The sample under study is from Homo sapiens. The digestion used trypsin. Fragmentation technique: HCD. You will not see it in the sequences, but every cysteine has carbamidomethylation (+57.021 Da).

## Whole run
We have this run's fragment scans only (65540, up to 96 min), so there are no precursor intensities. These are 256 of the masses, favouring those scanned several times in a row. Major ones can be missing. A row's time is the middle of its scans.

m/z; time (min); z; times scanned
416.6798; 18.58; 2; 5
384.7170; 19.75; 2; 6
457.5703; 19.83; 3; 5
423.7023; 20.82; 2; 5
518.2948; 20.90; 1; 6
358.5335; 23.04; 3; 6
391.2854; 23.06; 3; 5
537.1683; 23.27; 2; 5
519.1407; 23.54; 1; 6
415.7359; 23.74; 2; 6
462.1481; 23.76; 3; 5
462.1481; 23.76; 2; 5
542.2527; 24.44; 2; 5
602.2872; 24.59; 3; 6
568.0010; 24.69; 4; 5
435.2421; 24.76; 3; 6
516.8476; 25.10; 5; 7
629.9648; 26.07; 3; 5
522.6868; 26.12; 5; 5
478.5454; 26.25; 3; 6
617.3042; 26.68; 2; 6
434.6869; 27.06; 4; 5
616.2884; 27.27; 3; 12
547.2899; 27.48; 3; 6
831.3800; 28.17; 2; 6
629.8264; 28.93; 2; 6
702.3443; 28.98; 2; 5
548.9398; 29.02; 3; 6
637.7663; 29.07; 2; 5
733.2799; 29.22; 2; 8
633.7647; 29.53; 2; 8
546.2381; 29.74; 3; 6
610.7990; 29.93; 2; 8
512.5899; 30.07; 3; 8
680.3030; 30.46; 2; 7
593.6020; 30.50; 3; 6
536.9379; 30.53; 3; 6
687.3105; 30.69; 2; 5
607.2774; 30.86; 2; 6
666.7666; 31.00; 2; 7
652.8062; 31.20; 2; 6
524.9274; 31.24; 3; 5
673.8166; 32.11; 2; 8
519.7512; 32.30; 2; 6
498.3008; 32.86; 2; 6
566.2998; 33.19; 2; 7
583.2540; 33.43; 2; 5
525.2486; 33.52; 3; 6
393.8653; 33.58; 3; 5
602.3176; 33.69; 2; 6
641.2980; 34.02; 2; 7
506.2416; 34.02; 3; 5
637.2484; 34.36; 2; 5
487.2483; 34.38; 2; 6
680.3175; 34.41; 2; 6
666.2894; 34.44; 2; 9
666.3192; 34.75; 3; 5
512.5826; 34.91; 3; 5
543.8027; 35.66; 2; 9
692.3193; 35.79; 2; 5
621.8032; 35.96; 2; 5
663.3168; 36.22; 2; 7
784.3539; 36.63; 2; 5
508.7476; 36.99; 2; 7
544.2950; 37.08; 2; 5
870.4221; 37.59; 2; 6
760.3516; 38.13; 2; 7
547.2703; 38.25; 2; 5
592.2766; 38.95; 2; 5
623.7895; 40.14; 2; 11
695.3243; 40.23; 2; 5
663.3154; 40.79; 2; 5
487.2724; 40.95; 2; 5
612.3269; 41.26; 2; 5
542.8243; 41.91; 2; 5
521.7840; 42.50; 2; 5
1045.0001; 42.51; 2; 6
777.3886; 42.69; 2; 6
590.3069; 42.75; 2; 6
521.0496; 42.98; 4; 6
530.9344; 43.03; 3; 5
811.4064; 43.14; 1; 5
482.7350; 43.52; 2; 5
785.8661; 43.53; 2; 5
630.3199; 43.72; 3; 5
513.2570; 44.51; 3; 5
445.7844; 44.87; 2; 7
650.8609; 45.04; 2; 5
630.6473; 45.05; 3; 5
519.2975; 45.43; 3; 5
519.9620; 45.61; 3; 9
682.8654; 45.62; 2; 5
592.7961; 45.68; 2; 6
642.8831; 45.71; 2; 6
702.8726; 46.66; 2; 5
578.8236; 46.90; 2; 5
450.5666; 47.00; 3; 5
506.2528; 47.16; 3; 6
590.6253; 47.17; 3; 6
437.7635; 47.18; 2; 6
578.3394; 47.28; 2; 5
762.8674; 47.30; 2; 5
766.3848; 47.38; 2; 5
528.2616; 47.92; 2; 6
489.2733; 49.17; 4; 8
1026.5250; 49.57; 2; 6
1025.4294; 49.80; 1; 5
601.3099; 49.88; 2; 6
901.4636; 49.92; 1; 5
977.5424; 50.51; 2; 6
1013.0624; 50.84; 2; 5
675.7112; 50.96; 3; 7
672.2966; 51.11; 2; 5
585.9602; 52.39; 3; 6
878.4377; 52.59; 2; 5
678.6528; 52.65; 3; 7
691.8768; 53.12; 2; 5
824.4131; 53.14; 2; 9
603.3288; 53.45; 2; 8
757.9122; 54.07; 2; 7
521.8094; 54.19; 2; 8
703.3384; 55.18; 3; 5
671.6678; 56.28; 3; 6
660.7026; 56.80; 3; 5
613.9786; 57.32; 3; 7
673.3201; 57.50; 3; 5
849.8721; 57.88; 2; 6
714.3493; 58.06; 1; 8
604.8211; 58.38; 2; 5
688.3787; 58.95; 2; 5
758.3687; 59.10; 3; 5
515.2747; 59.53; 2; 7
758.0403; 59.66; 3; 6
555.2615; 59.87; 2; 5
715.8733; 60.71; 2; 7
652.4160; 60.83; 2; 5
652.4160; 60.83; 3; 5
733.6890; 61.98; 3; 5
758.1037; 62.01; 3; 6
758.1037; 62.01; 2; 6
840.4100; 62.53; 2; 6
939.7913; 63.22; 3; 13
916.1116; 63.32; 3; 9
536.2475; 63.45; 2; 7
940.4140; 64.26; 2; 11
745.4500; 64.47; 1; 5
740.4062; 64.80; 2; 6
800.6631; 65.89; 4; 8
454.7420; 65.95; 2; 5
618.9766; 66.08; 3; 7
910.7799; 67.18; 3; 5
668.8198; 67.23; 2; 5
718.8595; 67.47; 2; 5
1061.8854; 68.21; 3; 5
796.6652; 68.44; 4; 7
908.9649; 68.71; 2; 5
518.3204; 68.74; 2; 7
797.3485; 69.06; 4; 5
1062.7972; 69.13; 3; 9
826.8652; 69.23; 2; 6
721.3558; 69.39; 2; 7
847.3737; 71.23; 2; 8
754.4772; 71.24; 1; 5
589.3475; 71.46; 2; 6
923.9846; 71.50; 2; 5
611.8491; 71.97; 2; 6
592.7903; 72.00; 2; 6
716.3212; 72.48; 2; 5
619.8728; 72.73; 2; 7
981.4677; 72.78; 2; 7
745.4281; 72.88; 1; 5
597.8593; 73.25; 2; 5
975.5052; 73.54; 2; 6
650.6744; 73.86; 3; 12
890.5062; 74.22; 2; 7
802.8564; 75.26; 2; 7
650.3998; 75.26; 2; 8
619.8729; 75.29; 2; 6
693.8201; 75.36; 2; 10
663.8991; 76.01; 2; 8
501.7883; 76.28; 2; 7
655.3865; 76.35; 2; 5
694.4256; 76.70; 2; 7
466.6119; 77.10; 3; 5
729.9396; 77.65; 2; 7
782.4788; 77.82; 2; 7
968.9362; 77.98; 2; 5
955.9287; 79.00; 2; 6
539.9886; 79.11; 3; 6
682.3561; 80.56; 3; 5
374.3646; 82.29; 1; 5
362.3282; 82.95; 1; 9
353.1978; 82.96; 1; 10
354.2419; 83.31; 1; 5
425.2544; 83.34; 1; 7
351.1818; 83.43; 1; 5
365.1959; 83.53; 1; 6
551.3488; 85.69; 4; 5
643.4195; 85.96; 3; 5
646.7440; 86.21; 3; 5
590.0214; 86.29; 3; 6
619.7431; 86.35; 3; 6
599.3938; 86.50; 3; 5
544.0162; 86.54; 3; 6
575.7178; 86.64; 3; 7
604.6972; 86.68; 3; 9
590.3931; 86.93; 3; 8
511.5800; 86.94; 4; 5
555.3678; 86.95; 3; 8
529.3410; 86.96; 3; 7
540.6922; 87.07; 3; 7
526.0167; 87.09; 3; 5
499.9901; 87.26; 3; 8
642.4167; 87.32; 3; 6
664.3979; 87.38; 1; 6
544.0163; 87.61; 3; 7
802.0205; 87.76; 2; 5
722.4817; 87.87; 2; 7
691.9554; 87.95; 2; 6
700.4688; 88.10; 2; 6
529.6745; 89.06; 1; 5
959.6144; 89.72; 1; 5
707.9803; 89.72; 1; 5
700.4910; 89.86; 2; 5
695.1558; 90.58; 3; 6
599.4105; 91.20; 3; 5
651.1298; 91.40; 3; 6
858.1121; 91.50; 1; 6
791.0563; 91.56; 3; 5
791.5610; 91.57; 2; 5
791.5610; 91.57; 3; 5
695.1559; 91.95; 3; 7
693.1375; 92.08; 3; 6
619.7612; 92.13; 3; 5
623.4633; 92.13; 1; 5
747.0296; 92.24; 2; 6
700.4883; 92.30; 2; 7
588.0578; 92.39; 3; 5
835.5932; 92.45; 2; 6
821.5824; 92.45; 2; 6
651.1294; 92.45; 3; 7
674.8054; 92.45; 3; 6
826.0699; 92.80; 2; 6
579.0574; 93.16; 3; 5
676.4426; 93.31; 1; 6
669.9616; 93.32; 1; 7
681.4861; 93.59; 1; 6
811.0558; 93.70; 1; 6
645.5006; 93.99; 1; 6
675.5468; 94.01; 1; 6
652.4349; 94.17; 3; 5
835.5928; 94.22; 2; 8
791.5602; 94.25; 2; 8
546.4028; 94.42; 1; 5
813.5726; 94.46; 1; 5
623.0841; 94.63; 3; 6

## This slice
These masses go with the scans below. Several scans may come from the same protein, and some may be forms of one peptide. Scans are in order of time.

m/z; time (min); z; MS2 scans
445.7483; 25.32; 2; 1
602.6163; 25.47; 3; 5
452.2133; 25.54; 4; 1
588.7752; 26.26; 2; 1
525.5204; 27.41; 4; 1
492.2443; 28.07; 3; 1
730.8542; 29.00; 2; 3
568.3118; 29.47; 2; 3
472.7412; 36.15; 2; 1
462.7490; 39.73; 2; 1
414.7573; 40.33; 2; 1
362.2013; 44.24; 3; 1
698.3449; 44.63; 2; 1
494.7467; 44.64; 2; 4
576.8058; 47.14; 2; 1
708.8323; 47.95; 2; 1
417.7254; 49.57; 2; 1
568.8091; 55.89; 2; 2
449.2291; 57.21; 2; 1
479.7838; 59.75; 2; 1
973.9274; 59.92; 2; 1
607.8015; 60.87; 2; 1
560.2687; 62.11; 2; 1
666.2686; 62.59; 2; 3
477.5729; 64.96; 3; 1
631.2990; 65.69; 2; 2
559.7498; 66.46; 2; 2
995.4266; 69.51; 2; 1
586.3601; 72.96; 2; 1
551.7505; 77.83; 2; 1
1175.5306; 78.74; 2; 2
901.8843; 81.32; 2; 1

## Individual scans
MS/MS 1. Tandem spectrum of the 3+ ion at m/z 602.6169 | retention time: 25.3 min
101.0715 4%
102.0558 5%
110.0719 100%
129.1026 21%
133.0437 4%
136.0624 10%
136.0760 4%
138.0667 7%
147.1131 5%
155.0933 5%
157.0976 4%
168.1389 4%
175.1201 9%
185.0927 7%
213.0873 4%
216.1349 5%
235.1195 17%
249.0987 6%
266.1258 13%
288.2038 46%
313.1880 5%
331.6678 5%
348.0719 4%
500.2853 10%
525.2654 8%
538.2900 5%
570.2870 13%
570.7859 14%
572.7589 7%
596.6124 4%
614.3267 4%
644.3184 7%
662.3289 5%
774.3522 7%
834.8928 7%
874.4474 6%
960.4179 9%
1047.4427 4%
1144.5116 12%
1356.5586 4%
Likeliest peptide: HPSKPDPSGECNPDLR
Confidence: 99%
From: Histone-binding protein RBBP4 (RBBP4, Q09028)
Peak assignments:
imm(E): 102.0558
imm(H): 110.0719
imm(C(cam)): 133.0437
int(PS-CO): 157.0976
y1: 175.1201
int(PS): 185.0927
int(PD): 213.0873
int(SK): 216.1349
b2: 235.1195
y2: 288.2038
int(PSK): 313.1880
b6 2+: 331.6678
y4: 500.2853
int(PSKPD): 525.2654
y10 2+: 572.7589
parent-H2O 3+: 596.6124
y5: 614.3267
b6-H2O: 644.3184
b6: 662.3289
y6: 774.3522
y15 2+: 834.8928
y8: 960.4179
y9: 1047.4427
y10: 1144.5116

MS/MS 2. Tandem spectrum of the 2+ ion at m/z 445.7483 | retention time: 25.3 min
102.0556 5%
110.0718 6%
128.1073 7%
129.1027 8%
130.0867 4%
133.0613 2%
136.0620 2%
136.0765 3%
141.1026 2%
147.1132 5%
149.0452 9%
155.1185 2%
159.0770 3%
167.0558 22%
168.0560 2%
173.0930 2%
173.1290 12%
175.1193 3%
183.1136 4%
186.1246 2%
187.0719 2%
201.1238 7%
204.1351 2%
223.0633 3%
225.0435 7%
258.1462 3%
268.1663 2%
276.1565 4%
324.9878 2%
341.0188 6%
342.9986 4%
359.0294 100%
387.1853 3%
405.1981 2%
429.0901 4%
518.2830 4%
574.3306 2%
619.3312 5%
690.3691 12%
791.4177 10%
Likeliest peptide: VTATLEEK
Confidence: 99%
From: Large ribosomal subunit protein uL13 (RPL13A, P40429) (or a close relative)
Peak assignments:
imm(E): 102.0556
y1-H2O: 129.1027
y1-NH3: 130.0867
y1: 147.1132
a2: 173.1290
b2-H2O: 183.1136
b2: 201.1238
y2-H2O: 258.1462
y2: 276.1565
y3-H2O: 387.1853
y3: 405.1981
y4: 518.2830
y5: 619.3312
y6: 690.3691
y7: 791.4177

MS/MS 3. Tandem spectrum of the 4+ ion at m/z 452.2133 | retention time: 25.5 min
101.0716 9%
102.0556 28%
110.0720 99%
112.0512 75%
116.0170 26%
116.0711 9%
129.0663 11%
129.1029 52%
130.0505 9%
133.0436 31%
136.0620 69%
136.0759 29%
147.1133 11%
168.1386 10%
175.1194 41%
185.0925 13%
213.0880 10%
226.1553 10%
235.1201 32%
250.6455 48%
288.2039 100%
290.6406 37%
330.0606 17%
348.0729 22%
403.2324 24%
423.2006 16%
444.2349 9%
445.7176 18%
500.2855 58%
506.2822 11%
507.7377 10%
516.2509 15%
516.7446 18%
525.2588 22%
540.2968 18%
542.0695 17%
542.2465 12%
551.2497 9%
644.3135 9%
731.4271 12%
Same neutral mass as scan 1, at another charge and at about the same time. Shared peaks include scan 1's b2, y1, y2 and y4.
Likeliest peptide: HPSKPDPSGECNPDLR
Confidence: 90%
From: Histone-binding protein RBBP4 (RBBP4, Q09028)
Peak assignments:
imm(E): 102.0556
imm(H): 110.0720
imm(C(cam)): 133.0436
y1: 175.1194
int(PS): 185.0925
int(PD): 213.0880
int(KP): 226.1553
b2: 235.1201
y4 2+: 250.6455
y2: 288.2039
y3: 403.2324
y4: 500.2855
b10-H2O 2+: 507.7377
b10 2+: 516.7446
b6-H2O: 644.3135

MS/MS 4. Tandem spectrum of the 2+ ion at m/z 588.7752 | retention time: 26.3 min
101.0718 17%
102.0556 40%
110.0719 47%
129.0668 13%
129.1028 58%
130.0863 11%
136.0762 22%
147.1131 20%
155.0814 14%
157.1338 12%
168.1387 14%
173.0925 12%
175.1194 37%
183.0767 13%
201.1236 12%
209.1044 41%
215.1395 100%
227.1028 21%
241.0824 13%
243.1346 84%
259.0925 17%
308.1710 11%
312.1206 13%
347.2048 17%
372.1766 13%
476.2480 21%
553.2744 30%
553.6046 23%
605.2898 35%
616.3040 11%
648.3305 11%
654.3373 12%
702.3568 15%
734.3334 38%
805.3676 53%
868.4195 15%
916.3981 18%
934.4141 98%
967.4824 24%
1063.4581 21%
Likeliest peptide: LEEAEEEATR
Confidence: 99%
From: Myosin-10 (MYH10, P35580)
Peak assignments:
imm(E): 102.0556
int(AT-H2O): 155.0814
int(AT): 173.0925
y1: 175.1194
a2: 215.1395
int(EE-H2O): 241.0824
b2: 243.1346
int(EE): 259.0925
y3: 347.2048
b3: 372.1766
y4: 476.2480
y5: 605.2898
y6: 734.3334
y7: 805.3676
y8-H2O: 916.3981
y8: 934.4141
y9: 1063.4581

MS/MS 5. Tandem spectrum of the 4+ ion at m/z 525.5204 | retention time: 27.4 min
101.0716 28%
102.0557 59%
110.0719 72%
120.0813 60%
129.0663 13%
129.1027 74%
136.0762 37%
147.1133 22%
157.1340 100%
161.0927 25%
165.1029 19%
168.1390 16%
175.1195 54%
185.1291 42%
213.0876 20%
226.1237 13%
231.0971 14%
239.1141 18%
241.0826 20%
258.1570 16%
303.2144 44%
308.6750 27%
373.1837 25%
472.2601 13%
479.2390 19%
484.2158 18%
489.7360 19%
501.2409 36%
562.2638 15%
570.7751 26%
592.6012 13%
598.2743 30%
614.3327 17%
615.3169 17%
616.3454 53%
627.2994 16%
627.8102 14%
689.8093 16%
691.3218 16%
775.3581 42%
Likeliest peptide: HTVKPVSDM[+15.9949]ELETPTDKR
Confidence: 80%
From: Multifunctional protein CAD (CAD, P27708), if the peptide is right
Peak assignments:
imm(E): 102.0557
imm(H): 110.0719
y1: 175.1195
b2: 239.1141
y2: 303.2144
y5 2+: 308.6750
b10-NH3 2+: 562.2638
b10 2+: 570.7751
y5: 616.3454

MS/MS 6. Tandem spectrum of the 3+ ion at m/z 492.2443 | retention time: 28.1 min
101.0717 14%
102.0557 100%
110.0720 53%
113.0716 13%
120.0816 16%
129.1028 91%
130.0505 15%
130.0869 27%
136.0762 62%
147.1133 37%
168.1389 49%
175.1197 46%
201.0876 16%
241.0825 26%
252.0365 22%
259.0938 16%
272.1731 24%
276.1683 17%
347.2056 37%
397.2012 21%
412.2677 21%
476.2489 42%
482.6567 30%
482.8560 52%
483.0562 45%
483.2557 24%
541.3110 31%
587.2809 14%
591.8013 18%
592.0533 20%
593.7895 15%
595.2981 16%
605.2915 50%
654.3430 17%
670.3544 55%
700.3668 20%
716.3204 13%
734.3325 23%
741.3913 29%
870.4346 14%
Compared with scan 4, this peptide measures about 298.18 Da heavier. Recurring here: that scan's y1, y3, y4, y5 and y6. Shifted by that mass: scan 4's b2 to 541.3110 (b4 here), b3 to 670.3544 (b5 here).
Likeliest peptide: R[+14.0157]QLEEAEEEATR
Confidence: 80%
From: Myosin-10 (MYH10, P35580), if the peptide is right
Peak assignments:
imm(Q): 101.0717
imm(E): 102.0557
y1: 175.1197
y2: 276.1683
y3: 347.2056
b3: 412.2677
y4: 476.2489
b4: 541.3110
y5-H2O: 587.2809
y5: 605.2915
b5: 670.3544
y6-H2O: 716.3204
y6: 734.3325
b6: 741.3913
b7: 870.4346

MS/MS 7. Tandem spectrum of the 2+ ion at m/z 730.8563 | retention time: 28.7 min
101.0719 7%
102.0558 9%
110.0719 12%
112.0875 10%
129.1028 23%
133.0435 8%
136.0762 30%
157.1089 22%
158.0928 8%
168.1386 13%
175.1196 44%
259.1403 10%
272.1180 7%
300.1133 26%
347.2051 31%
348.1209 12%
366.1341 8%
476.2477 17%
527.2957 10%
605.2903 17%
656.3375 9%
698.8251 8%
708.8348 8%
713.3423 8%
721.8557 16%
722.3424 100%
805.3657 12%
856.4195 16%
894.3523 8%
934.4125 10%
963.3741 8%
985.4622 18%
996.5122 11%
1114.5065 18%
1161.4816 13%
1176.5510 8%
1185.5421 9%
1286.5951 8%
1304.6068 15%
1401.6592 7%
Relative to scan 4, the neutral mass is about 284.16 Da heavier. Shared peaks include that scan's y1, y3, y4, y5, y7 and y8. Moved by the same mass: scan 4's b2 to 527.2957 (b4 here), b3 to 656.3375 (b5 here).
Likeliest peptide: RQLEEAEEEATR
Confidence: 99%
From: Myosin-10 (MYH10, P35580)
Peak assignments:
imm(Q): 101.0719
imm(E): 102.0558
imm(R-NH3): 112.0875
y1-H2O: 157.1089
y1-NH3: 158.0928
y1: 175.1196
y2-NH3: 259.1403
y3: 347.2051
y4: 476.2477
b4: 527.2957
y5: 605.2903
b5: 656.3375
parent-H2O 2+: 721.8557
parent-NH3 2+: 722.3424
y7: 805.3657
b7: 856.4195
y8: 934.4125
b8: 985.4622
b9: 1114.5065
y10: 1176.5510
b10: 1185.5421
b11: 1286.5951
y11: 1304.6068

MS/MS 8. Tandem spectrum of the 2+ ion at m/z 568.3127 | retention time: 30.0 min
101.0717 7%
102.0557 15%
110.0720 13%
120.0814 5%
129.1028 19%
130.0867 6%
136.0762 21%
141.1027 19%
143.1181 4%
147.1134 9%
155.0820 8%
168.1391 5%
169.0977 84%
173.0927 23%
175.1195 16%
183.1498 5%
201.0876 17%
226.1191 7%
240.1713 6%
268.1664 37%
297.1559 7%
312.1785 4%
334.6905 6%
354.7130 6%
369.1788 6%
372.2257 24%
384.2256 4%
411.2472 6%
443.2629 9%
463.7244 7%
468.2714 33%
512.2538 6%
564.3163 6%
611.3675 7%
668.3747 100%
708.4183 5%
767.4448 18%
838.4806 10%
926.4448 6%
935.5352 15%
Likeliest peptide: AEPAVPQAPQK
Confidence: 99%
From: Myosin light chain 6B (MYL6B, P14649)
Peak assignments:
imm(Q): 101.0717
imm(E): 102.0557
y1-H2O: 129.1028
y1-NH3: 130.0867
int(PA-CO): 141.1027
y1: 147.1134
int(PA): 169.0977
a2: 173.0927
b2: 201.0876
int(PQ): 226.1191
int(PAV): 268.1664
int(PQA): 297.1559
y6 2+: 334.6905
b4: 369.1788
y3: 372.2257
y7 2+: 384.2256
y4: 443.2629
y9 2+: 468.2714
int(PAVPQA): 564.3163
y6: 668.3747
y7: 767.4448
y8: 838.4806
y9: 935.5352

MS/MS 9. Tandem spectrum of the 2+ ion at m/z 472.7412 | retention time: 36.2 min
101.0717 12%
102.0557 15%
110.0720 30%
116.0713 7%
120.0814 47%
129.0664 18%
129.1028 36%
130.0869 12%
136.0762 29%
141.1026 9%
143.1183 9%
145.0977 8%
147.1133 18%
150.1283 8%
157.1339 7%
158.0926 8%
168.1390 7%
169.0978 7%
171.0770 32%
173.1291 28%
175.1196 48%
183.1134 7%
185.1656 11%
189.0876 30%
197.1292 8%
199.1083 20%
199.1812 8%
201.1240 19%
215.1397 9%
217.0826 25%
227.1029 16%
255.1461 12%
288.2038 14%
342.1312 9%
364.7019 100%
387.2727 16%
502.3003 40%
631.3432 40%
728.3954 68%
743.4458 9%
Likeliest peptide: TDPEDVIR
Confidence: 99%
From: Myosin regulatory light chain 12A (MYL12A, P19105) (or a close relative)
Peak assignments:
imm(E): 102.0557
y1-NH3: 158.0926
y1: 175.1196
a2: 189.0876
int(PE-CO): 199.1083
b2: 217.0826
int(PE): 227.1029
y2: 288.2038
int(DPE): 342.1312
y6 2+: 364.7019
y3: 387.2727
y4: 502.3003
y5: 631.3432
y6: 728.3954

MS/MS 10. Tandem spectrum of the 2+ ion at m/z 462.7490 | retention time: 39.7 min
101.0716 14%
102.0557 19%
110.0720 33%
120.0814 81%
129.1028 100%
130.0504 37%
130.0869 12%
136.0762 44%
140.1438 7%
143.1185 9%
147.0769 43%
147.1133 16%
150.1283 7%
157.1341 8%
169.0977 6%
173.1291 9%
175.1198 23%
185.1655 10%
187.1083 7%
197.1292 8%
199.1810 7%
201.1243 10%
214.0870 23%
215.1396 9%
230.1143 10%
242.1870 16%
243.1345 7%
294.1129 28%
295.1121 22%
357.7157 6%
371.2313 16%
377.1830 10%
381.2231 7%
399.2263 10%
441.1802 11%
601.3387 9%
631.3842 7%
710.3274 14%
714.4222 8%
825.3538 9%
Likeliest peptide: LKEIFM[+15.9949]Q
Confidence: 98%
From: Myosin-10 (MYH10, P35580)
Peak assignments:
imm(Q): 101.0716
imm(E): 102.0557
imm(F): 120.0814
y1-NH3: 130.0504
y1: 147.0769
y2-CH4SO: 230.1143
b2: 242.1870
y2: 294.1129
b3: 371.2313
y3-CH4SO: 377.1830
y3: 441.1802
b5: 631.3842
b6-CH4SO: 714.4222

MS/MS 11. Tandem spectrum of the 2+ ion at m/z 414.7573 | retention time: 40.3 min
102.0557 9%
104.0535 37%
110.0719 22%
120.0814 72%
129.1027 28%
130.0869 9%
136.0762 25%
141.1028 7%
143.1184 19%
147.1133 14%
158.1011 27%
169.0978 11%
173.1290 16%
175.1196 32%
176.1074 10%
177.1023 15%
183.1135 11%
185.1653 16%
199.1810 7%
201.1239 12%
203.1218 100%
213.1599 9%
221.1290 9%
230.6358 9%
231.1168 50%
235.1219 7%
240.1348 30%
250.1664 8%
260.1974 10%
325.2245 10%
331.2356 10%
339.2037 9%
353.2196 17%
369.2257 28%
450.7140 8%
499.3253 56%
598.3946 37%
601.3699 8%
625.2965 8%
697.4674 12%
Likeliest peptide: MVVPAALK
Confidence: 99%
From: Large ribosomal subunit protein uL13 (RPL13A, P40429) (or a close relative)
Peak assignments:
imm(M): 104.0535
y1-H2O: 129.1027
y1-NH3: 130.0869
int(PA-CO): 141.1028
y1: 147.1133
int(PA): 169.0978
a2: 203.1218
b2: 231.1168
int(PAA): 240.1348
y5 2+: 250.1664
y2: 260.1974
y3: 331.2356
int(VPAA): 339.2037
int(PAAL): 353.2196
y5: 499.3253
y6: 598.3946
y7: 697.4674

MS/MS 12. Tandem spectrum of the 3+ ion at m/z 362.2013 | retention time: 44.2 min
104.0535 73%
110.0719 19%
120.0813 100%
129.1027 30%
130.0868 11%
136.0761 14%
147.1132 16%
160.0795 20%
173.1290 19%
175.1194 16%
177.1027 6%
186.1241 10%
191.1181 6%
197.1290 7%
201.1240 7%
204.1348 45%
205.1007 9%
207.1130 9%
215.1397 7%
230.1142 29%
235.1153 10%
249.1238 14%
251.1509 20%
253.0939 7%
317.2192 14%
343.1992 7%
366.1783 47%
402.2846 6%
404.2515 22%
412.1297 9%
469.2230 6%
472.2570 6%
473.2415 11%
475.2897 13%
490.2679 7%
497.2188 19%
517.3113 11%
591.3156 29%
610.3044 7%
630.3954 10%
Likeliest peptide: LHDMLASLGK
Confidence: 99%
From: Myosin regulatory light chain 12A (MYL12A, P19105) (or a close relative)
Peak assignments:
imm(M): 104.0535
imm(H): 110.0719
y1-H2O: 129.1027
y1-NH3: 130.0868
y1: 147.1132
int(SL-CO): 173.1290
y2-H2O: 186.1241
int(SL): 201.1240
y2: 204.1348
b2: 251.1509
int(HD): 253.0939
y3: 317.2192
b3: 366.1783
y4: 404.2515
a4: 469.2230
y5: 475.2897
b4: 497.2188
b5: 610.3044

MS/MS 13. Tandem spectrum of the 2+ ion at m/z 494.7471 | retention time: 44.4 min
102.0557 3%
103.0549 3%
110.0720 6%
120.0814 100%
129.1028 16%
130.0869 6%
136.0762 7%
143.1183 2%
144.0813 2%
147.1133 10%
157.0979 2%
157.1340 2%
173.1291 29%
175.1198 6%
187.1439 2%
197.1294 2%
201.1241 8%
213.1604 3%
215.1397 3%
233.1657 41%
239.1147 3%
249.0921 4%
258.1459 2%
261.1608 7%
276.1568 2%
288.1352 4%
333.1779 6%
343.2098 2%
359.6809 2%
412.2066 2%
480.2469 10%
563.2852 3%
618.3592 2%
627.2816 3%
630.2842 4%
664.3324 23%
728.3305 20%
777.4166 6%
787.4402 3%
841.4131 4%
Likeliest peptide: FLTM[+15.9949]FGEK
Confidence: 99%
From: Myosin regulatory light chain 12A (MYL12A, P19105) (or a close relative)
Peak assignments:
imm(E): 102.0557
imm(F): 120.0814
y1-H2O: 129.1028
y1-NH3: 130.0869
y1: 147.1133
int(LT-CO): 187.1439
int(LT-H2O): 197.1294
int(LT): 215.1397
a2: 233.1657
int(TM[+15.9949]): 249.0921
y2-H2O: 258.1459
b2: 261.1608
y2: 276.1568
y3: 333.1779
y7-H2O 2+: 412.2066
y4: 480.2469
y5-CH4SO: 563.2852
y5: 627.2816
y6-CH4SO: 664.3324
y6: 728.3305
y7-CH4SO: 777.4166
y7: 841.4131

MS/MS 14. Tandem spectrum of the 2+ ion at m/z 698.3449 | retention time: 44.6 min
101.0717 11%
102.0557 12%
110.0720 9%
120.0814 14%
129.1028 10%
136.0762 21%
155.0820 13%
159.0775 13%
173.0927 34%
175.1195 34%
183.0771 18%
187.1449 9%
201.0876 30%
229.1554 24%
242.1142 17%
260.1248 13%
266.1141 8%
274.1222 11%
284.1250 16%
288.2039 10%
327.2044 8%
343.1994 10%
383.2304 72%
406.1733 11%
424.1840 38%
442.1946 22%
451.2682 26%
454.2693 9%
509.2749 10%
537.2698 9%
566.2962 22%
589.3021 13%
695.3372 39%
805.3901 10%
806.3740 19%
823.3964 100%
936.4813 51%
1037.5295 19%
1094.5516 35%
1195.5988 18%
Likeliest peptide: EATGTIQEDYLR
Confidence: 99%
From: Myosin regulatory light chain 12A (MYL12A, P19105) (or a close relative)
Peak assignments:
imm(Q): 101.0717
a1: 102.0557
imm(Y): 136.0762
int(TG): 159.0775
a2: 173.0927
y1: 175.1195
b2-H2O: 183.0771
b2: 201.0876
int(TGT-H2O): 242.1142
int(TGT): 260.1248
b3-H2O: 284.1250
y2: 288.2039
int(TIQ): 343.1994
b5-H2O: 442.1946
y3: 451.2682
y4: 566.2962
y10-H2O 2+: 589.3021
y5: 695.3372
y6-H2O: 805.3901
y6-NH3: 806.3740
y6: 823.3964
y7: 936.4813
y8: 1037.5295
y9: 1094.5516
y10: 1195.5988

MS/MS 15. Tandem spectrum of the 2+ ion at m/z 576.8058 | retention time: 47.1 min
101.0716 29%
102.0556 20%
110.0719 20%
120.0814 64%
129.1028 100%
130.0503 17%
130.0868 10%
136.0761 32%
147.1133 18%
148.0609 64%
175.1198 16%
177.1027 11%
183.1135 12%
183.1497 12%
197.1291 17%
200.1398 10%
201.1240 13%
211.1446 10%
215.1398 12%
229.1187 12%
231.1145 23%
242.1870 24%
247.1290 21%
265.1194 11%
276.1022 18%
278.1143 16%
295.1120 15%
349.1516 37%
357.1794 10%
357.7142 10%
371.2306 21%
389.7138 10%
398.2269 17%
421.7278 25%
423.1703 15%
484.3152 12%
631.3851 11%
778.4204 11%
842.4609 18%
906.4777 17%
Relative to scan 10, this peptide measures about 228.11 Da heavier. Shared peaks include scan 10's b2, b3 and b5.
Likeliest peptide: LKEIFM[+15.9949]QVE
Confidence: 99%
From: Myosin-10 (MYH10, P35580)
Peak assignments:
imm(Q): 101.0716
imm(E): 102.0556
imm(F): 120.0814
y1-H2O: 130.0503
y1: 148.0609
y2-H2O: 229.1187
b2: 242.1870
y2: 247.1290
y3-H2O: 357.1794
b3: 371.2306
b6 2+: 389.7138
int(FM[+15.9949]Q): 423.1703
b4: 484.3152
b5: 631.3851
b6: 778.4204
b7: 906.4777

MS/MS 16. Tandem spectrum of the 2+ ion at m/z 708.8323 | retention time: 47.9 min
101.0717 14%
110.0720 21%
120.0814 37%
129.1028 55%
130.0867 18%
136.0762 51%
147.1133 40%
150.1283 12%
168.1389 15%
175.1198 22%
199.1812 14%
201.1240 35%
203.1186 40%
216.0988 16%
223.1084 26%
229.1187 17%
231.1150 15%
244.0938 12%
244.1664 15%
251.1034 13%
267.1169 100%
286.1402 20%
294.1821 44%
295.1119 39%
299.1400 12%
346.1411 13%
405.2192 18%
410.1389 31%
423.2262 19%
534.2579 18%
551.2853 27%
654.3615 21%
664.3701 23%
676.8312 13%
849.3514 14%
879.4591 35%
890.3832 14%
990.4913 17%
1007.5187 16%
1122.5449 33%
Likeliest peptide: M[+15.9949]FDQSQIQEFK
Confidence: 99%
From: Myosin regulatory light chain 12A (MYL12A, P19105) (or a close relative)
Peak assignments:
imm(Q): 101.0717
imm(F): 120.0814
y1-H2O: 129.1028
y1-NH3: 130.0867
y1: 147.1133
int(QS): 216.0988
b2-CH4SO: 231.1150
int(DQ): 244.0938
a2: 267.1169
y2: 294.1821
b2: 295.1119
b3-CH4SO: 346.1411
b3: 410.1389
y3: 423.2262
y4-NH3: 534.2579
y4: 551.2853
y5: 664.3701
parent-CH4SO 2+: 676.8312
b7-NH3: 849.3514
y7: 879.4591
y8-NH3: 990.4913
y8: 1007.5187
y9: 1122.5449

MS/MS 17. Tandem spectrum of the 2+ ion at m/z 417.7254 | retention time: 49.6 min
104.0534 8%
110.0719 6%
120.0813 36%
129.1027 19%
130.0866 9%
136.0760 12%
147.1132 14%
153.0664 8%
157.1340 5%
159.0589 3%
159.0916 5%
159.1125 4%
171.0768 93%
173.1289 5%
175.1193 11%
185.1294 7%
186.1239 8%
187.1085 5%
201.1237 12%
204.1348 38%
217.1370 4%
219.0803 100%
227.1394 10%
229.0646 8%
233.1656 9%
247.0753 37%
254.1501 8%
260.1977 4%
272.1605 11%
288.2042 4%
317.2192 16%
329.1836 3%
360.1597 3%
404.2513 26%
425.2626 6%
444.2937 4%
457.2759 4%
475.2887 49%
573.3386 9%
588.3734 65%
Compared with scan 12, the neutral mass is about 250.15 Da lighter. Recurring here: that scan's y1, y2, y3, y4 and y5. Shifted by that mass: scan 12's b4 to 247.0753 (b2 here), b5 to 360.1597 (b3 here).
Likeliest peptide: DMLASLGK
Confidence: 99%
From: Myosin regulatory light chain 12A (MYL12A, P19105) (or a close relative)
Peak assignments:
imm(M): 104.0534
y1-H2O: 129.1027
y1-NH3: 130.0866
y1: 147.1132
int(LA-CO): 157.1340
int(SL-CO): 173.1289
int(LA): 185.1294
y2-H2O: 186.1239
y2-NH3: 187.1085
int(SL): 201.1237
y2: 204.1348
a2: 219.0803
b2-H2O: 229.0646
b2: 247.0753
int(LAS-H2O): 254.1501
int(LAS): 272.1605
y3: 317.2192
int(ASLG): 329.1836
b3: 360.1597
y4: 404.2513
y5-H2O: 457.2759
y5: 475.2887
y6: 588.3734

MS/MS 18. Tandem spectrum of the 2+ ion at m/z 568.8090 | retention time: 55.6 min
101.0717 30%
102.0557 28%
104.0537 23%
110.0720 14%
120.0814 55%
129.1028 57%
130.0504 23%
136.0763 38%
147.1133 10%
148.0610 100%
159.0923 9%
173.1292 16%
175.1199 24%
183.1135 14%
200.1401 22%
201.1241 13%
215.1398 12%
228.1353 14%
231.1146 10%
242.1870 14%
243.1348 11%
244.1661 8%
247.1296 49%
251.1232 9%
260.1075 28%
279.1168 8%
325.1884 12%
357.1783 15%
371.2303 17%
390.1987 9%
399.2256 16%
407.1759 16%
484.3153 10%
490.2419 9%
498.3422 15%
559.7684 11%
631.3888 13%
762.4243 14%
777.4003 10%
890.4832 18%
Against scan 15, this peptide measures about 15.99 Da lighter. Shared peaks include that scan's b2, b3, b4, b5, y1 and y2. Moved by the same mass: that scan's b6 to 762.4243, b7 to 890.4832.
Likeliest peptide: LKEIFMQVE
Confidence: 99%
From: Myosin-10 (MYH10, P35580)
Peak assignments:
imm(Q): 101.0717
imm(E): 102.0557
imm(M): 104.0537
imm(F): 120.0814
y1-H2O: 130.0504
y1: 148.0610
int(QV-CO): 200.1401
int(EI-CO): 215.1398
int(QV): 228.1353
b2: 242.1870
int(EI): 243.1348
y2: 247.1296
int(FM-CO): 251.1232
int(MQ): 260.1075
int(FM): 279.1168
y3-H2O: 357.1783
b3: 371.2303
int(FMQ): 407.1759
b4: 484.3153
b5: 631.3888
b6: 762.4243
b7: 890.4832

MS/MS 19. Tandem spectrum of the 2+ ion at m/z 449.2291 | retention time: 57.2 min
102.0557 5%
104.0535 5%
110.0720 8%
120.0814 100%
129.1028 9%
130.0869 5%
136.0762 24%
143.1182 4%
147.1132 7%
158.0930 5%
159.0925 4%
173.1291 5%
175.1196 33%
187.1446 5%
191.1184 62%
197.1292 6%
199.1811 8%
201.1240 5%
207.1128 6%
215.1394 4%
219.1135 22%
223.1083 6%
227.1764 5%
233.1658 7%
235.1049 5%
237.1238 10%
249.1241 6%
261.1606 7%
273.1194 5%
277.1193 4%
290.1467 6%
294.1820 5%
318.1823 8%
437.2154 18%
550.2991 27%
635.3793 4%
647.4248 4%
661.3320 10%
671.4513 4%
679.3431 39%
Likeliest peptide: AFELFDR
Confidence: 99%
From: Myosin light chain 6B (MYL6B, P14649)
Peak assignments:
imm(E): 102.0557
imm(F): 120.0814
y1-NH3: 158.0930
y1: 175.1196
a2: 191.1184
b2: 219.1135
int(LF-CO): 233.1658
int(FE-CO): 249.1241
int(LF): 261.1606
y2-NH3: 273.1194
int(FE): 277.1193
y2: 290.1467
y3: 437.2154
y4: 550.2991
y5-H2O: 661.3320
y5: 679.3431

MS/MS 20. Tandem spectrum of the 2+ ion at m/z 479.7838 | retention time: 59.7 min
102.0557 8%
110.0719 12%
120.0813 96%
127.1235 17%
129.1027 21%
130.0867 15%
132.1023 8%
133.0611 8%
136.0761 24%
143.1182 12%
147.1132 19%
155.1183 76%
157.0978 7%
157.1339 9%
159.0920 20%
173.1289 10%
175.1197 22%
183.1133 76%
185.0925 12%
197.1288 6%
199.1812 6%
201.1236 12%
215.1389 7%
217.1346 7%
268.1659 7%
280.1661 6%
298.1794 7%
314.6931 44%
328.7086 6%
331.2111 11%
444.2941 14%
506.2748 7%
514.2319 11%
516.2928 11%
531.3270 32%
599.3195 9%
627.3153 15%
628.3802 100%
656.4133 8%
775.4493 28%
Likeliest peptide: unknown

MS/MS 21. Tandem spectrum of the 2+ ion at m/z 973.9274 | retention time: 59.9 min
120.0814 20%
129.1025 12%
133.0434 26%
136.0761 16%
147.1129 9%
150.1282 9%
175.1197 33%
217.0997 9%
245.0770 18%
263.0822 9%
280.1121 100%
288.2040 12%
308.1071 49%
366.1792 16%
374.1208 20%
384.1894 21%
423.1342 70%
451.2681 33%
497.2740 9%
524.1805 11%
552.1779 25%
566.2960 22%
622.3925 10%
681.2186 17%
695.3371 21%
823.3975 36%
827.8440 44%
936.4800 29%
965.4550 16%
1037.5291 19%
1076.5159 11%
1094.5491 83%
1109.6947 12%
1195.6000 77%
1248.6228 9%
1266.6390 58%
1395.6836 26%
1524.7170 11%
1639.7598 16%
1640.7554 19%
Relative to scan 14, the neutral mass is about 551.16 Da heavier. Shared peaks include that scan's y3, y4, y5, y6, y7, y8, y9 and y10.
Likeliest peptide: CFDEEATGTIQEDYLR
Confidence: 99%
From: Myosin regulatory light chain 12A (MYL12A, P19105) (or a close relative)
Peak assignments:
imm(F): 120.0814
a1: 133.0434
imm(Y): 136.0761
y1: 175.1197
int(DE): 245.0770
a2: 280.1121
y2: 288.2040
b2: 308.1071
int(DEE): 374.1208
b3: 423.1342
y3: 451.2681
a4: 524.1805
b4: 552.1779
y4: 566.2960
b5: 681.2186
y5: 695.3371
y6: 823.3975
y7: 936.4800
y8: 1037.5291
y9: 1094.5491
y10: 1195.6000
y11-H2O: 1248.6228
y11: 1266.6390
y12: 1395.6836
y13: 1524.7170
y14: 1639.7598
y14 M+1: 1640.7554

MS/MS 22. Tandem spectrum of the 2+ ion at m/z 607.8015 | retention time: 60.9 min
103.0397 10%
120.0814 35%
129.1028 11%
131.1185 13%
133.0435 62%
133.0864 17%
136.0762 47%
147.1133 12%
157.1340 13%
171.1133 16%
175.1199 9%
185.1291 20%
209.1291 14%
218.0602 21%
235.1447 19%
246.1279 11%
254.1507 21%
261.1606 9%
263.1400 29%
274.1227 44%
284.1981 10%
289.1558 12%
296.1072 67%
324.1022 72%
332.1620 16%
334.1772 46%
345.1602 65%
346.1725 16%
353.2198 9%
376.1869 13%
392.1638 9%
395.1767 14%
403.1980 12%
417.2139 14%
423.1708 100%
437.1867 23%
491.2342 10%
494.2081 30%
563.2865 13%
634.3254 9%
Likeliest peptide: unidentified

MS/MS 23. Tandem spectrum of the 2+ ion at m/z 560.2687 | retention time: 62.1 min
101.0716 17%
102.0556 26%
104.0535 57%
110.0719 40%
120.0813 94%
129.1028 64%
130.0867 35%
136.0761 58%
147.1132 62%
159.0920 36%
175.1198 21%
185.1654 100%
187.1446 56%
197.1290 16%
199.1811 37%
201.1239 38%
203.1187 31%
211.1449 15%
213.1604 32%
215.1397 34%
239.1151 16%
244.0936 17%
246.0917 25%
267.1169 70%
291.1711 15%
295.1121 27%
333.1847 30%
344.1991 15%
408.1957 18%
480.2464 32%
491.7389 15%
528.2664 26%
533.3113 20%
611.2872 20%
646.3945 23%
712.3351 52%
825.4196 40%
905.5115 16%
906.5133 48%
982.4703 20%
Likeliest peptide: M[+15.9949]FLTMFGEK
Confidence: 99%
From: Myosin regulatory light chain 12A (MYL12A, P19105) (or a close relative)
Peak assignments:
imm(E): 102.0556
imm(M): 104.0535
imm(F): 120.0813
y1-H2O: 129.1028
y1-NH3: 130.0867
y1: 147.1132
a2: 267.1169
b2: 295.1121
b3-CH4SO: 344.1991
b3: 408.1957
y4: 480.2464
parent-CH4SO 2+: 528.2664
y5: 611.2872
y6: 712.3351
y7: 825.4196

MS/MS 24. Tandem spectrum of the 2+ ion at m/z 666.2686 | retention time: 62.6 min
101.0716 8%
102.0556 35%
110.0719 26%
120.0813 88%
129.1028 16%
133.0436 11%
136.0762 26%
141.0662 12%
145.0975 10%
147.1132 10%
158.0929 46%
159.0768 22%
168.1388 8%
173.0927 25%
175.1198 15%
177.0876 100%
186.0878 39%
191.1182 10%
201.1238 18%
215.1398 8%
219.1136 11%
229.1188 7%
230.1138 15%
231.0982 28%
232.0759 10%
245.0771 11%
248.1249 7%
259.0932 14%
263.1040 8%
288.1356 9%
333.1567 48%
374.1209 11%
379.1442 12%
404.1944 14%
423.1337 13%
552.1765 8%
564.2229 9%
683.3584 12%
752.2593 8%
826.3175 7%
Likeliest peptide: NAFACFDEEATG
Confidence: 99%
From: Myosin regulatory light chain 12A (MYL12A, P19105) (or a close relative)
Peak assignments:
imm(E): 102.0556
imm(F): 120.0813
imm(C(cam)): 133.0436
int(AT-CO): 145.0975
a2: 158.0929
y2-H2O: 159.0768
int(AT): 173.0927
y2: 177.0876
b2: 186.0878
int(AF-CO): 191.1182
int(AF): 219.1136
y3-H2O: 230.1138
int(EE-CO): 231.0982
int(AC): 232.0759
int(DE): 245.0771
y3: 248.1249
int(EE): 259.0932
int(FD): 263.1040
b3: 333.1567
int(DEE): 374.1209
int(FAC): 379.1442
b4: 404.1944
int(CFD): 423.1337
int(CFDE): 552.1765
b5: 564.2229
b7: 826.3175

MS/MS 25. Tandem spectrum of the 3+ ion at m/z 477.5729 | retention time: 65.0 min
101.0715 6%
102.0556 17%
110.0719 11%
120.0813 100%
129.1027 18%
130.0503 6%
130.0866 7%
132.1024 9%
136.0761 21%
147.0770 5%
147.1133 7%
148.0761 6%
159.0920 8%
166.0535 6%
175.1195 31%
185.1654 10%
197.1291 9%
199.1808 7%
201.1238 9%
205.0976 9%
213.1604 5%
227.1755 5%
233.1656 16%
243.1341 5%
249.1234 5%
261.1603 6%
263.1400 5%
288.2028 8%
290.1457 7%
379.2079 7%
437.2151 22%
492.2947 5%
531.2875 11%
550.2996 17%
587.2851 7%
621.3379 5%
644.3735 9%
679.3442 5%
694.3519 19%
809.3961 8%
Against scan 19, the neutral mass is about 533.25 Da heavier. Shared peaks include scan 19's y1, y2, y3, y4 and y5.
Likeliest peptide: EFKEAFELFDR
Confidence: 99%
From: Myosin light chain 6B (MYL6B, P14649)
Peak assignments:
a1: 102.0556
imm(F): 120.0813
y1: 175.1195
int(LF-CO): 233.1656
int(EL): 243.1341
a2: 249.1234
int(LF): 261.1603
y2: 290.1457
y3: 437.2151
y4: 550.2996
b5-H2O: 587.2851
y5: 679.3442

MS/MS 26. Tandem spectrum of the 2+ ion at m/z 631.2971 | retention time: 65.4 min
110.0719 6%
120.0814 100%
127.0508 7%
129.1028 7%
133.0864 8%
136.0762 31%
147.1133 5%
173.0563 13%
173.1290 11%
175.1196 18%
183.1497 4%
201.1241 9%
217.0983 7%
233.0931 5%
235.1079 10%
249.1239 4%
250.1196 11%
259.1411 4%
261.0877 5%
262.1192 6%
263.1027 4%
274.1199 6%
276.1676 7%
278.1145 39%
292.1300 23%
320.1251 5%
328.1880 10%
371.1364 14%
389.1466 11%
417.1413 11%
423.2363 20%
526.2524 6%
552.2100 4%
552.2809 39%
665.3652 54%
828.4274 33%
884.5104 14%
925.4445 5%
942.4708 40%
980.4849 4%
Likeliest peptide: GDFNYLEEFK
Confidence: 75%
From: Spatacsin (SPG11, Q96JI7), if the peptide is right
Peak assignments:
imm(F): 120.0814
y1-H2O: 129.1028
imm(Y): 136.0762
y1: 147.1133
b2: 173.0563
int(DF-CO): 235.1079
int(NY-CO): 250.1196
int(FN): 262.1192
int(DF): 263.1027
int(NY): 278.1145
a3: 292.1300
b3: 320.1251
b4-NH3: 417.1413

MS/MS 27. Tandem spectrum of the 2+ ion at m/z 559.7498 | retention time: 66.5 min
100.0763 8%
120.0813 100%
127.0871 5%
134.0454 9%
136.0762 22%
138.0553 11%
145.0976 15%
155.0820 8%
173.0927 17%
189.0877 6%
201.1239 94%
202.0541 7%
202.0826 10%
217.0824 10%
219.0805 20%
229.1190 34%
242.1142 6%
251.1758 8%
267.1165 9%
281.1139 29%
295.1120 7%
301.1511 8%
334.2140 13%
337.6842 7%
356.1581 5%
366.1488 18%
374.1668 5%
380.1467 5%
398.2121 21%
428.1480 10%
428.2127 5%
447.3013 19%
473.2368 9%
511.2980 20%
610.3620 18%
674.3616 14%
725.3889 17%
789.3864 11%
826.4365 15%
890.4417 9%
Likeliest peptide: ATSNVFAM[+15.9949]FD
Confidence: 99%
From: Myosin regulatory light chain 12A (MYL12A, P19105) (or a close relative)
Peak assignments:
imm(F): 120.0813
y1: 134.0454
a2: 145.0976
b2-H2O: 155.0820
b2: 173.0927
b3-H2O: 242.1142
y2: 281.1139
int(SNV): 301.1511
b4-H2O: 356.1581
int(FAM[+15.9949]): 366.1488
b4: 374.1668
y3: 428.1480
b5: 473.2368

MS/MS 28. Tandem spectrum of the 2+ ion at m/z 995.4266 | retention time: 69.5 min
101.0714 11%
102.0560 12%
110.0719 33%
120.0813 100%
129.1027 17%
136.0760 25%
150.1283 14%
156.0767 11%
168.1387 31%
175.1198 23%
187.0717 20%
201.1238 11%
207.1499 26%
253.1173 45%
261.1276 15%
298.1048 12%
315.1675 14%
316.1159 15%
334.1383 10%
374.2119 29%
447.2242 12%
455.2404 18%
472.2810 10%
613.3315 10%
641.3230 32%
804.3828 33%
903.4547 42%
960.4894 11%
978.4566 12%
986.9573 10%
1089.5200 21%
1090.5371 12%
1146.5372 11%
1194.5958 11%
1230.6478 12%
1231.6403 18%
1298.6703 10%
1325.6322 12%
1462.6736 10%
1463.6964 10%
Likeliest peptide: AFVHWYVGEGM[+15.9949]EEGEFS
Confidence: 99%
From: Tubulin alpha-1A chain (TUBA1A, Q71U36) (or a close relative)
Peak assignments:
imm(E): 102.0560
imm(H): 110.0719
imm(F): 120.0813
imm(Y): 136.0760
int(GE): 187.0717
y2: 253.1173
int(EEG-H2O): 298.1048
int(EEG): 316.1159
int(GEF): 334.1383
b4: 455.2404
b5: 641.3230
b6: 804.3828
b7: 903.4547
b9: 1089.5200
b10: 1146.5372

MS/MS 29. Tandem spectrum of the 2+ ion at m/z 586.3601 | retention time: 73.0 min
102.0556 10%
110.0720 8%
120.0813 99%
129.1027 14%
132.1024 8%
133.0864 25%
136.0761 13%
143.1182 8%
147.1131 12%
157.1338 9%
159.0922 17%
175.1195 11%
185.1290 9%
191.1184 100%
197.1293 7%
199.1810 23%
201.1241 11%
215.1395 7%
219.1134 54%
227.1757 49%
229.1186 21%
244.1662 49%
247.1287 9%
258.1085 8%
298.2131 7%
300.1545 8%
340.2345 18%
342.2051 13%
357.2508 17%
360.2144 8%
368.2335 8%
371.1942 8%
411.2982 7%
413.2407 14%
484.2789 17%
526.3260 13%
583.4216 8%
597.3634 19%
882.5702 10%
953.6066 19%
Likeliest peptide: AFADALLIIPK
Confidence: 99%
From: T-complex protein 1 subunit zeta (CCT6A, P40227) (or a close relative)
Peak assignments:
imm(F): 120.0813
y1-H2O: 129.1027
y1: 147.1131
int(AL-CO): 157.1338
int(AL): 185.1290
a2: 191.1184
int(LL-CO): 199.1810
b2: 219.1134
int(LL): 227.1757
y2: 244.1662
int(ADA): 258.1085
int(ALL): 298.2131
int(DAL): 300.1545
y3: 357.2508
int(ADAL): 371.1942
int(ALLI): 411.2982
int(DALL): 413.2407
y5: 583.4216
y8: 882.5702
y9: 953.6066

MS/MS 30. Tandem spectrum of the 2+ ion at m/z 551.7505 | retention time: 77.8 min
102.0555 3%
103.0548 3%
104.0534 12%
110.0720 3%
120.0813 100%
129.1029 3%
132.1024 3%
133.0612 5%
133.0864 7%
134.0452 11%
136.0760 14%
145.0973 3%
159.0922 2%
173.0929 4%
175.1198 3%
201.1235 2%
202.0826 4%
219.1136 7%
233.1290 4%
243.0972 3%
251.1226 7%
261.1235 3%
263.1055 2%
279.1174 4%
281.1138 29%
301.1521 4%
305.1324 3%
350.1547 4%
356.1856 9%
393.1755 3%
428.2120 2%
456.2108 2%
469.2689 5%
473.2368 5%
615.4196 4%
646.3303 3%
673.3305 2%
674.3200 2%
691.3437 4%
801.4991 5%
Against scan 27, this peptide measures about 16.00 Da lighter. Shared peaks include that scan's b2, b5, y1 and y2.
Likeliest peptide: ATSNVFAMFD
Confidence: 99%
From: Myosin regulatory light chain 12A (MYL12A, P19105) (or a close relative)
Peak assignments:
imm(M): 104.0534
imm(F): 120.0813
y1: 134.0452
a2: 145.0973
b2: 173.0929
int(SN): 202.0826
int(FA): 219.1136
int(MF-CO): 251.1226
y2-H2O: 263.1055
int(MF): 279.1174
y2: 281.1138
int(SNV): 301.1521
int(FAM): 350.1547
b5-NH3: 456.2108
b5: 473.2368
b7-H2O: 673.3305
b7-NH3: 674.3200
b7: 691.3437

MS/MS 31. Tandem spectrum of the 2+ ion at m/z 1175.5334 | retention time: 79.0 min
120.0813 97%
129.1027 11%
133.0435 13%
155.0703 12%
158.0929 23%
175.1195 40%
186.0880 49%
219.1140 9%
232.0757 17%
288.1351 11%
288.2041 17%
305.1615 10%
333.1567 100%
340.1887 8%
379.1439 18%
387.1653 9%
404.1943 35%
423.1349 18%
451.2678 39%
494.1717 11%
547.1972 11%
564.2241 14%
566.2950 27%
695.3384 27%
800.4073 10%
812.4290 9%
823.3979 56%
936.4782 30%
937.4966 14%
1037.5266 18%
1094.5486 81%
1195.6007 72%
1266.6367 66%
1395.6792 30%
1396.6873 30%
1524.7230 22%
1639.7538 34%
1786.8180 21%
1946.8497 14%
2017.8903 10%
Against scan 21, the neutral mass is about 403.21 Da heavier. Shared peaks include that scan's y7, y8, y9, y10, y11, y12, y13 and y14.
Likeliest peptide: NAFACFDEEATGTIQEDYLR
Confidence: 90%
From: Myosin regulatory light chain 12A (MYL12A, P19105) (or a close relative)
Peak assignments:
imm(F): 120.0813
imm(C(cam)): 133.0435
a2: 158.0929
y1: 175.1195
b2: 186.0880
int(AF): 219.1140
int(AC): 232.0757
y2: 288.2041
a3: 305.1615
b3: 333.1567
int(FAC): 379.1439
b4-NH3: 387.1653
b4: 404.1943
int(CFD): 423.1349
y3: 451.2678
int(ACFD): 494.1717
b5-NH3: 547.1972
b5: 564.2241
y4: 566.2950
y5: 695.3384
y6: 823.3979
y7: 936.4782
y8: 1037.5266
y9: 1094.5486
y10: 1195.6007
y11: 1266.6367
y12: 1395.6792
y12 M+1: 1396.6873
y13: 1524.7230
y14: 1639.7538
y15: 1786.8180
y16: 1946.8497
y17: 2017.8903

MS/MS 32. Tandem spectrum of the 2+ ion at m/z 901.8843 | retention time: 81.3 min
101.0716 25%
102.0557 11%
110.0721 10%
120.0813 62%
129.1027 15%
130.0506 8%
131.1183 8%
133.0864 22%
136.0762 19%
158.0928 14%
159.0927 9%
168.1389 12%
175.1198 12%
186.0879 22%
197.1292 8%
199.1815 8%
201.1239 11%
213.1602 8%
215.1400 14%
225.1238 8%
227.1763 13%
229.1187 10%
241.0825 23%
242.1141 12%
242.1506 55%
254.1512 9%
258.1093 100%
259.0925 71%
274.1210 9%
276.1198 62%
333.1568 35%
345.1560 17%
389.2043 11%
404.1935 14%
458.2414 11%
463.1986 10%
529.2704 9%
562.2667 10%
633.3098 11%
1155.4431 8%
Against scan 24, this peptide measures about 471.23 Da heavier. Recurring here: scan 24's b2, b3 and b4.
Likeliest peptide: NAFACFDEEATGTIQE
Confidence: 90%
From: Myosin regulatory light chain 12A (MYL12A, P19105) (or a close relative)
Peak assignments:
imm(Q): 101.0716
imm(E): 102.0557
imm(F): 120.0813
y1-H2O: 130.0506
a2: 158.0928
b2: 186.0879
int(TI-H2O): 197.1292
int(TI): 215.1400
int(IQ): 242.1506
y2-H2O: 258.1093
y2-NH3: 259.0925
y2: 276.1198
b3: 333.1568
y3: 389.2043
b4: 404.1935
b10: 1155.4431

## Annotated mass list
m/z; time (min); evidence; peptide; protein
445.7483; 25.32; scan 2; VTATLEEK; RPL13A (or a close relative)
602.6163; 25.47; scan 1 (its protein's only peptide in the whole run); HPSKPDPSGECNPDLR; RBBP4 (rests on one peptide)
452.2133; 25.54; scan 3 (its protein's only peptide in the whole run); HPSKPDPSGECNPDLR; RBBP4 (rests on one peptide)
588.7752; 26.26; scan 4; LEEAEEEATR; MYH10
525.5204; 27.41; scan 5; HTVKPVSDM[+15.9949]ELETPTDKR (uncertain); CAD, if the peptide is right
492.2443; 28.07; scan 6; R[+14.0157]QLEEAEEEATR (uncertain); MYH10, if the peptide is right
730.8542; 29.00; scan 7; RQLEEAEEEATR; MYH10
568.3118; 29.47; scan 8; AEPAVPQAPQK; MYL6B
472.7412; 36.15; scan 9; TDPEDVIR; MYL12A (or a close relative)
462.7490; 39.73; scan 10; LKEIFM[+15.9949]Q; MYH10
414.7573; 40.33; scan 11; MVVPAALK; RPL13A (or a close relative)
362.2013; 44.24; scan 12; LHDMLASLGK; MYL12A (or a close relative)
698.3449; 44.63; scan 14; EATGTIQEDYLR; MYL12A (or a close relative)
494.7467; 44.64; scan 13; FLTM[+15.9949]FGEK; MYL12A (or a close relative)
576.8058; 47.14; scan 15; LKEIFM[+15.9949]QVE; MYH10
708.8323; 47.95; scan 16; M[+15.9949]FDQSQIQEFK; MYL12A (or a close relative)
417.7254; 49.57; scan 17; DMLASLGK; MYL12A (or a close relative)
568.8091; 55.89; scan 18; LKEIFMQVE; MYH10
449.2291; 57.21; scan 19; AFELFDR; MYL6B
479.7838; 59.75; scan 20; unknown; -
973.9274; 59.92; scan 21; CFDEEATGTIQEDYLR; MYL12A (or a close relative)
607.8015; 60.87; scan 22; unknown; -
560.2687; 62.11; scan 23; M[+15.9949]FLTMFGEK; MYL12A (or a close relative)
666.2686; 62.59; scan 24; NAFACFDEEATG; MYL12A (or a close relative)
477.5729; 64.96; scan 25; EFKEAFELFDR; MYL6B
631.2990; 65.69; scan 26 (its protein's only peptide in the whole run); GDFNYLEEFK (uncertain); SPG11, if the peptide is right (rests on one peptide)
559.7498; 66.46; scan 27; ATSNVFAM[+15.9949]FD; MYL12A (or a close relative)
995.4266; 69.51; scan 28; AFVHWYVGEGM[+15.9949]EEGEFS; TUBA1A (or a close relative)
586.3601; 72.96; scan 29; AFADALLIIPK; CCT6A (or a close relative)
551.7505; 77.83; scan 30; ATSNVFAMFD; MYL12A (or a close relative)
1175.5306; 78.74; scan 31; NAFACFDEEATGTIQEDYLR; MYL12A (or a close relative)
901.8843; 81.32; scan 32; NAFACFDEEATGTIQE; MYL12A (or a close relative)

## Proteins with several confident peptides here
- Scans 2 and 11: 2 peptides of Large ribosomal subunit protein uL13 (RPL13A, P40429). These scans cover residues 118-125 and 152-159 of its 203 residues. Each could also come from a close relative.
- Scans 4, 7, 10, 15 and 18: 4 peptides of Myosin-10 (MYH10, P35580). These scans cover residues 1851-1859 and 1884-1895 of its 1976 residues. Scan 6 may belong here too.
- Scans 8, 19 and 25: 3 peptides of Myosin light chain 6B (MYL6B, P14649). These scans cover residues 36-46 and 68-78 of its 208 residues.
- Scans 9, 12, 13, 14, 16, 17, 21, 23, 24, 27, 30, 31 and 32: 12 peptides of Myosin regulatory light chain 12A (MYL12A, P19105). These scans cover residues 17-34, 53-62, 84-92 and 96-123 of its 171 residues. Each could also come from a close relative.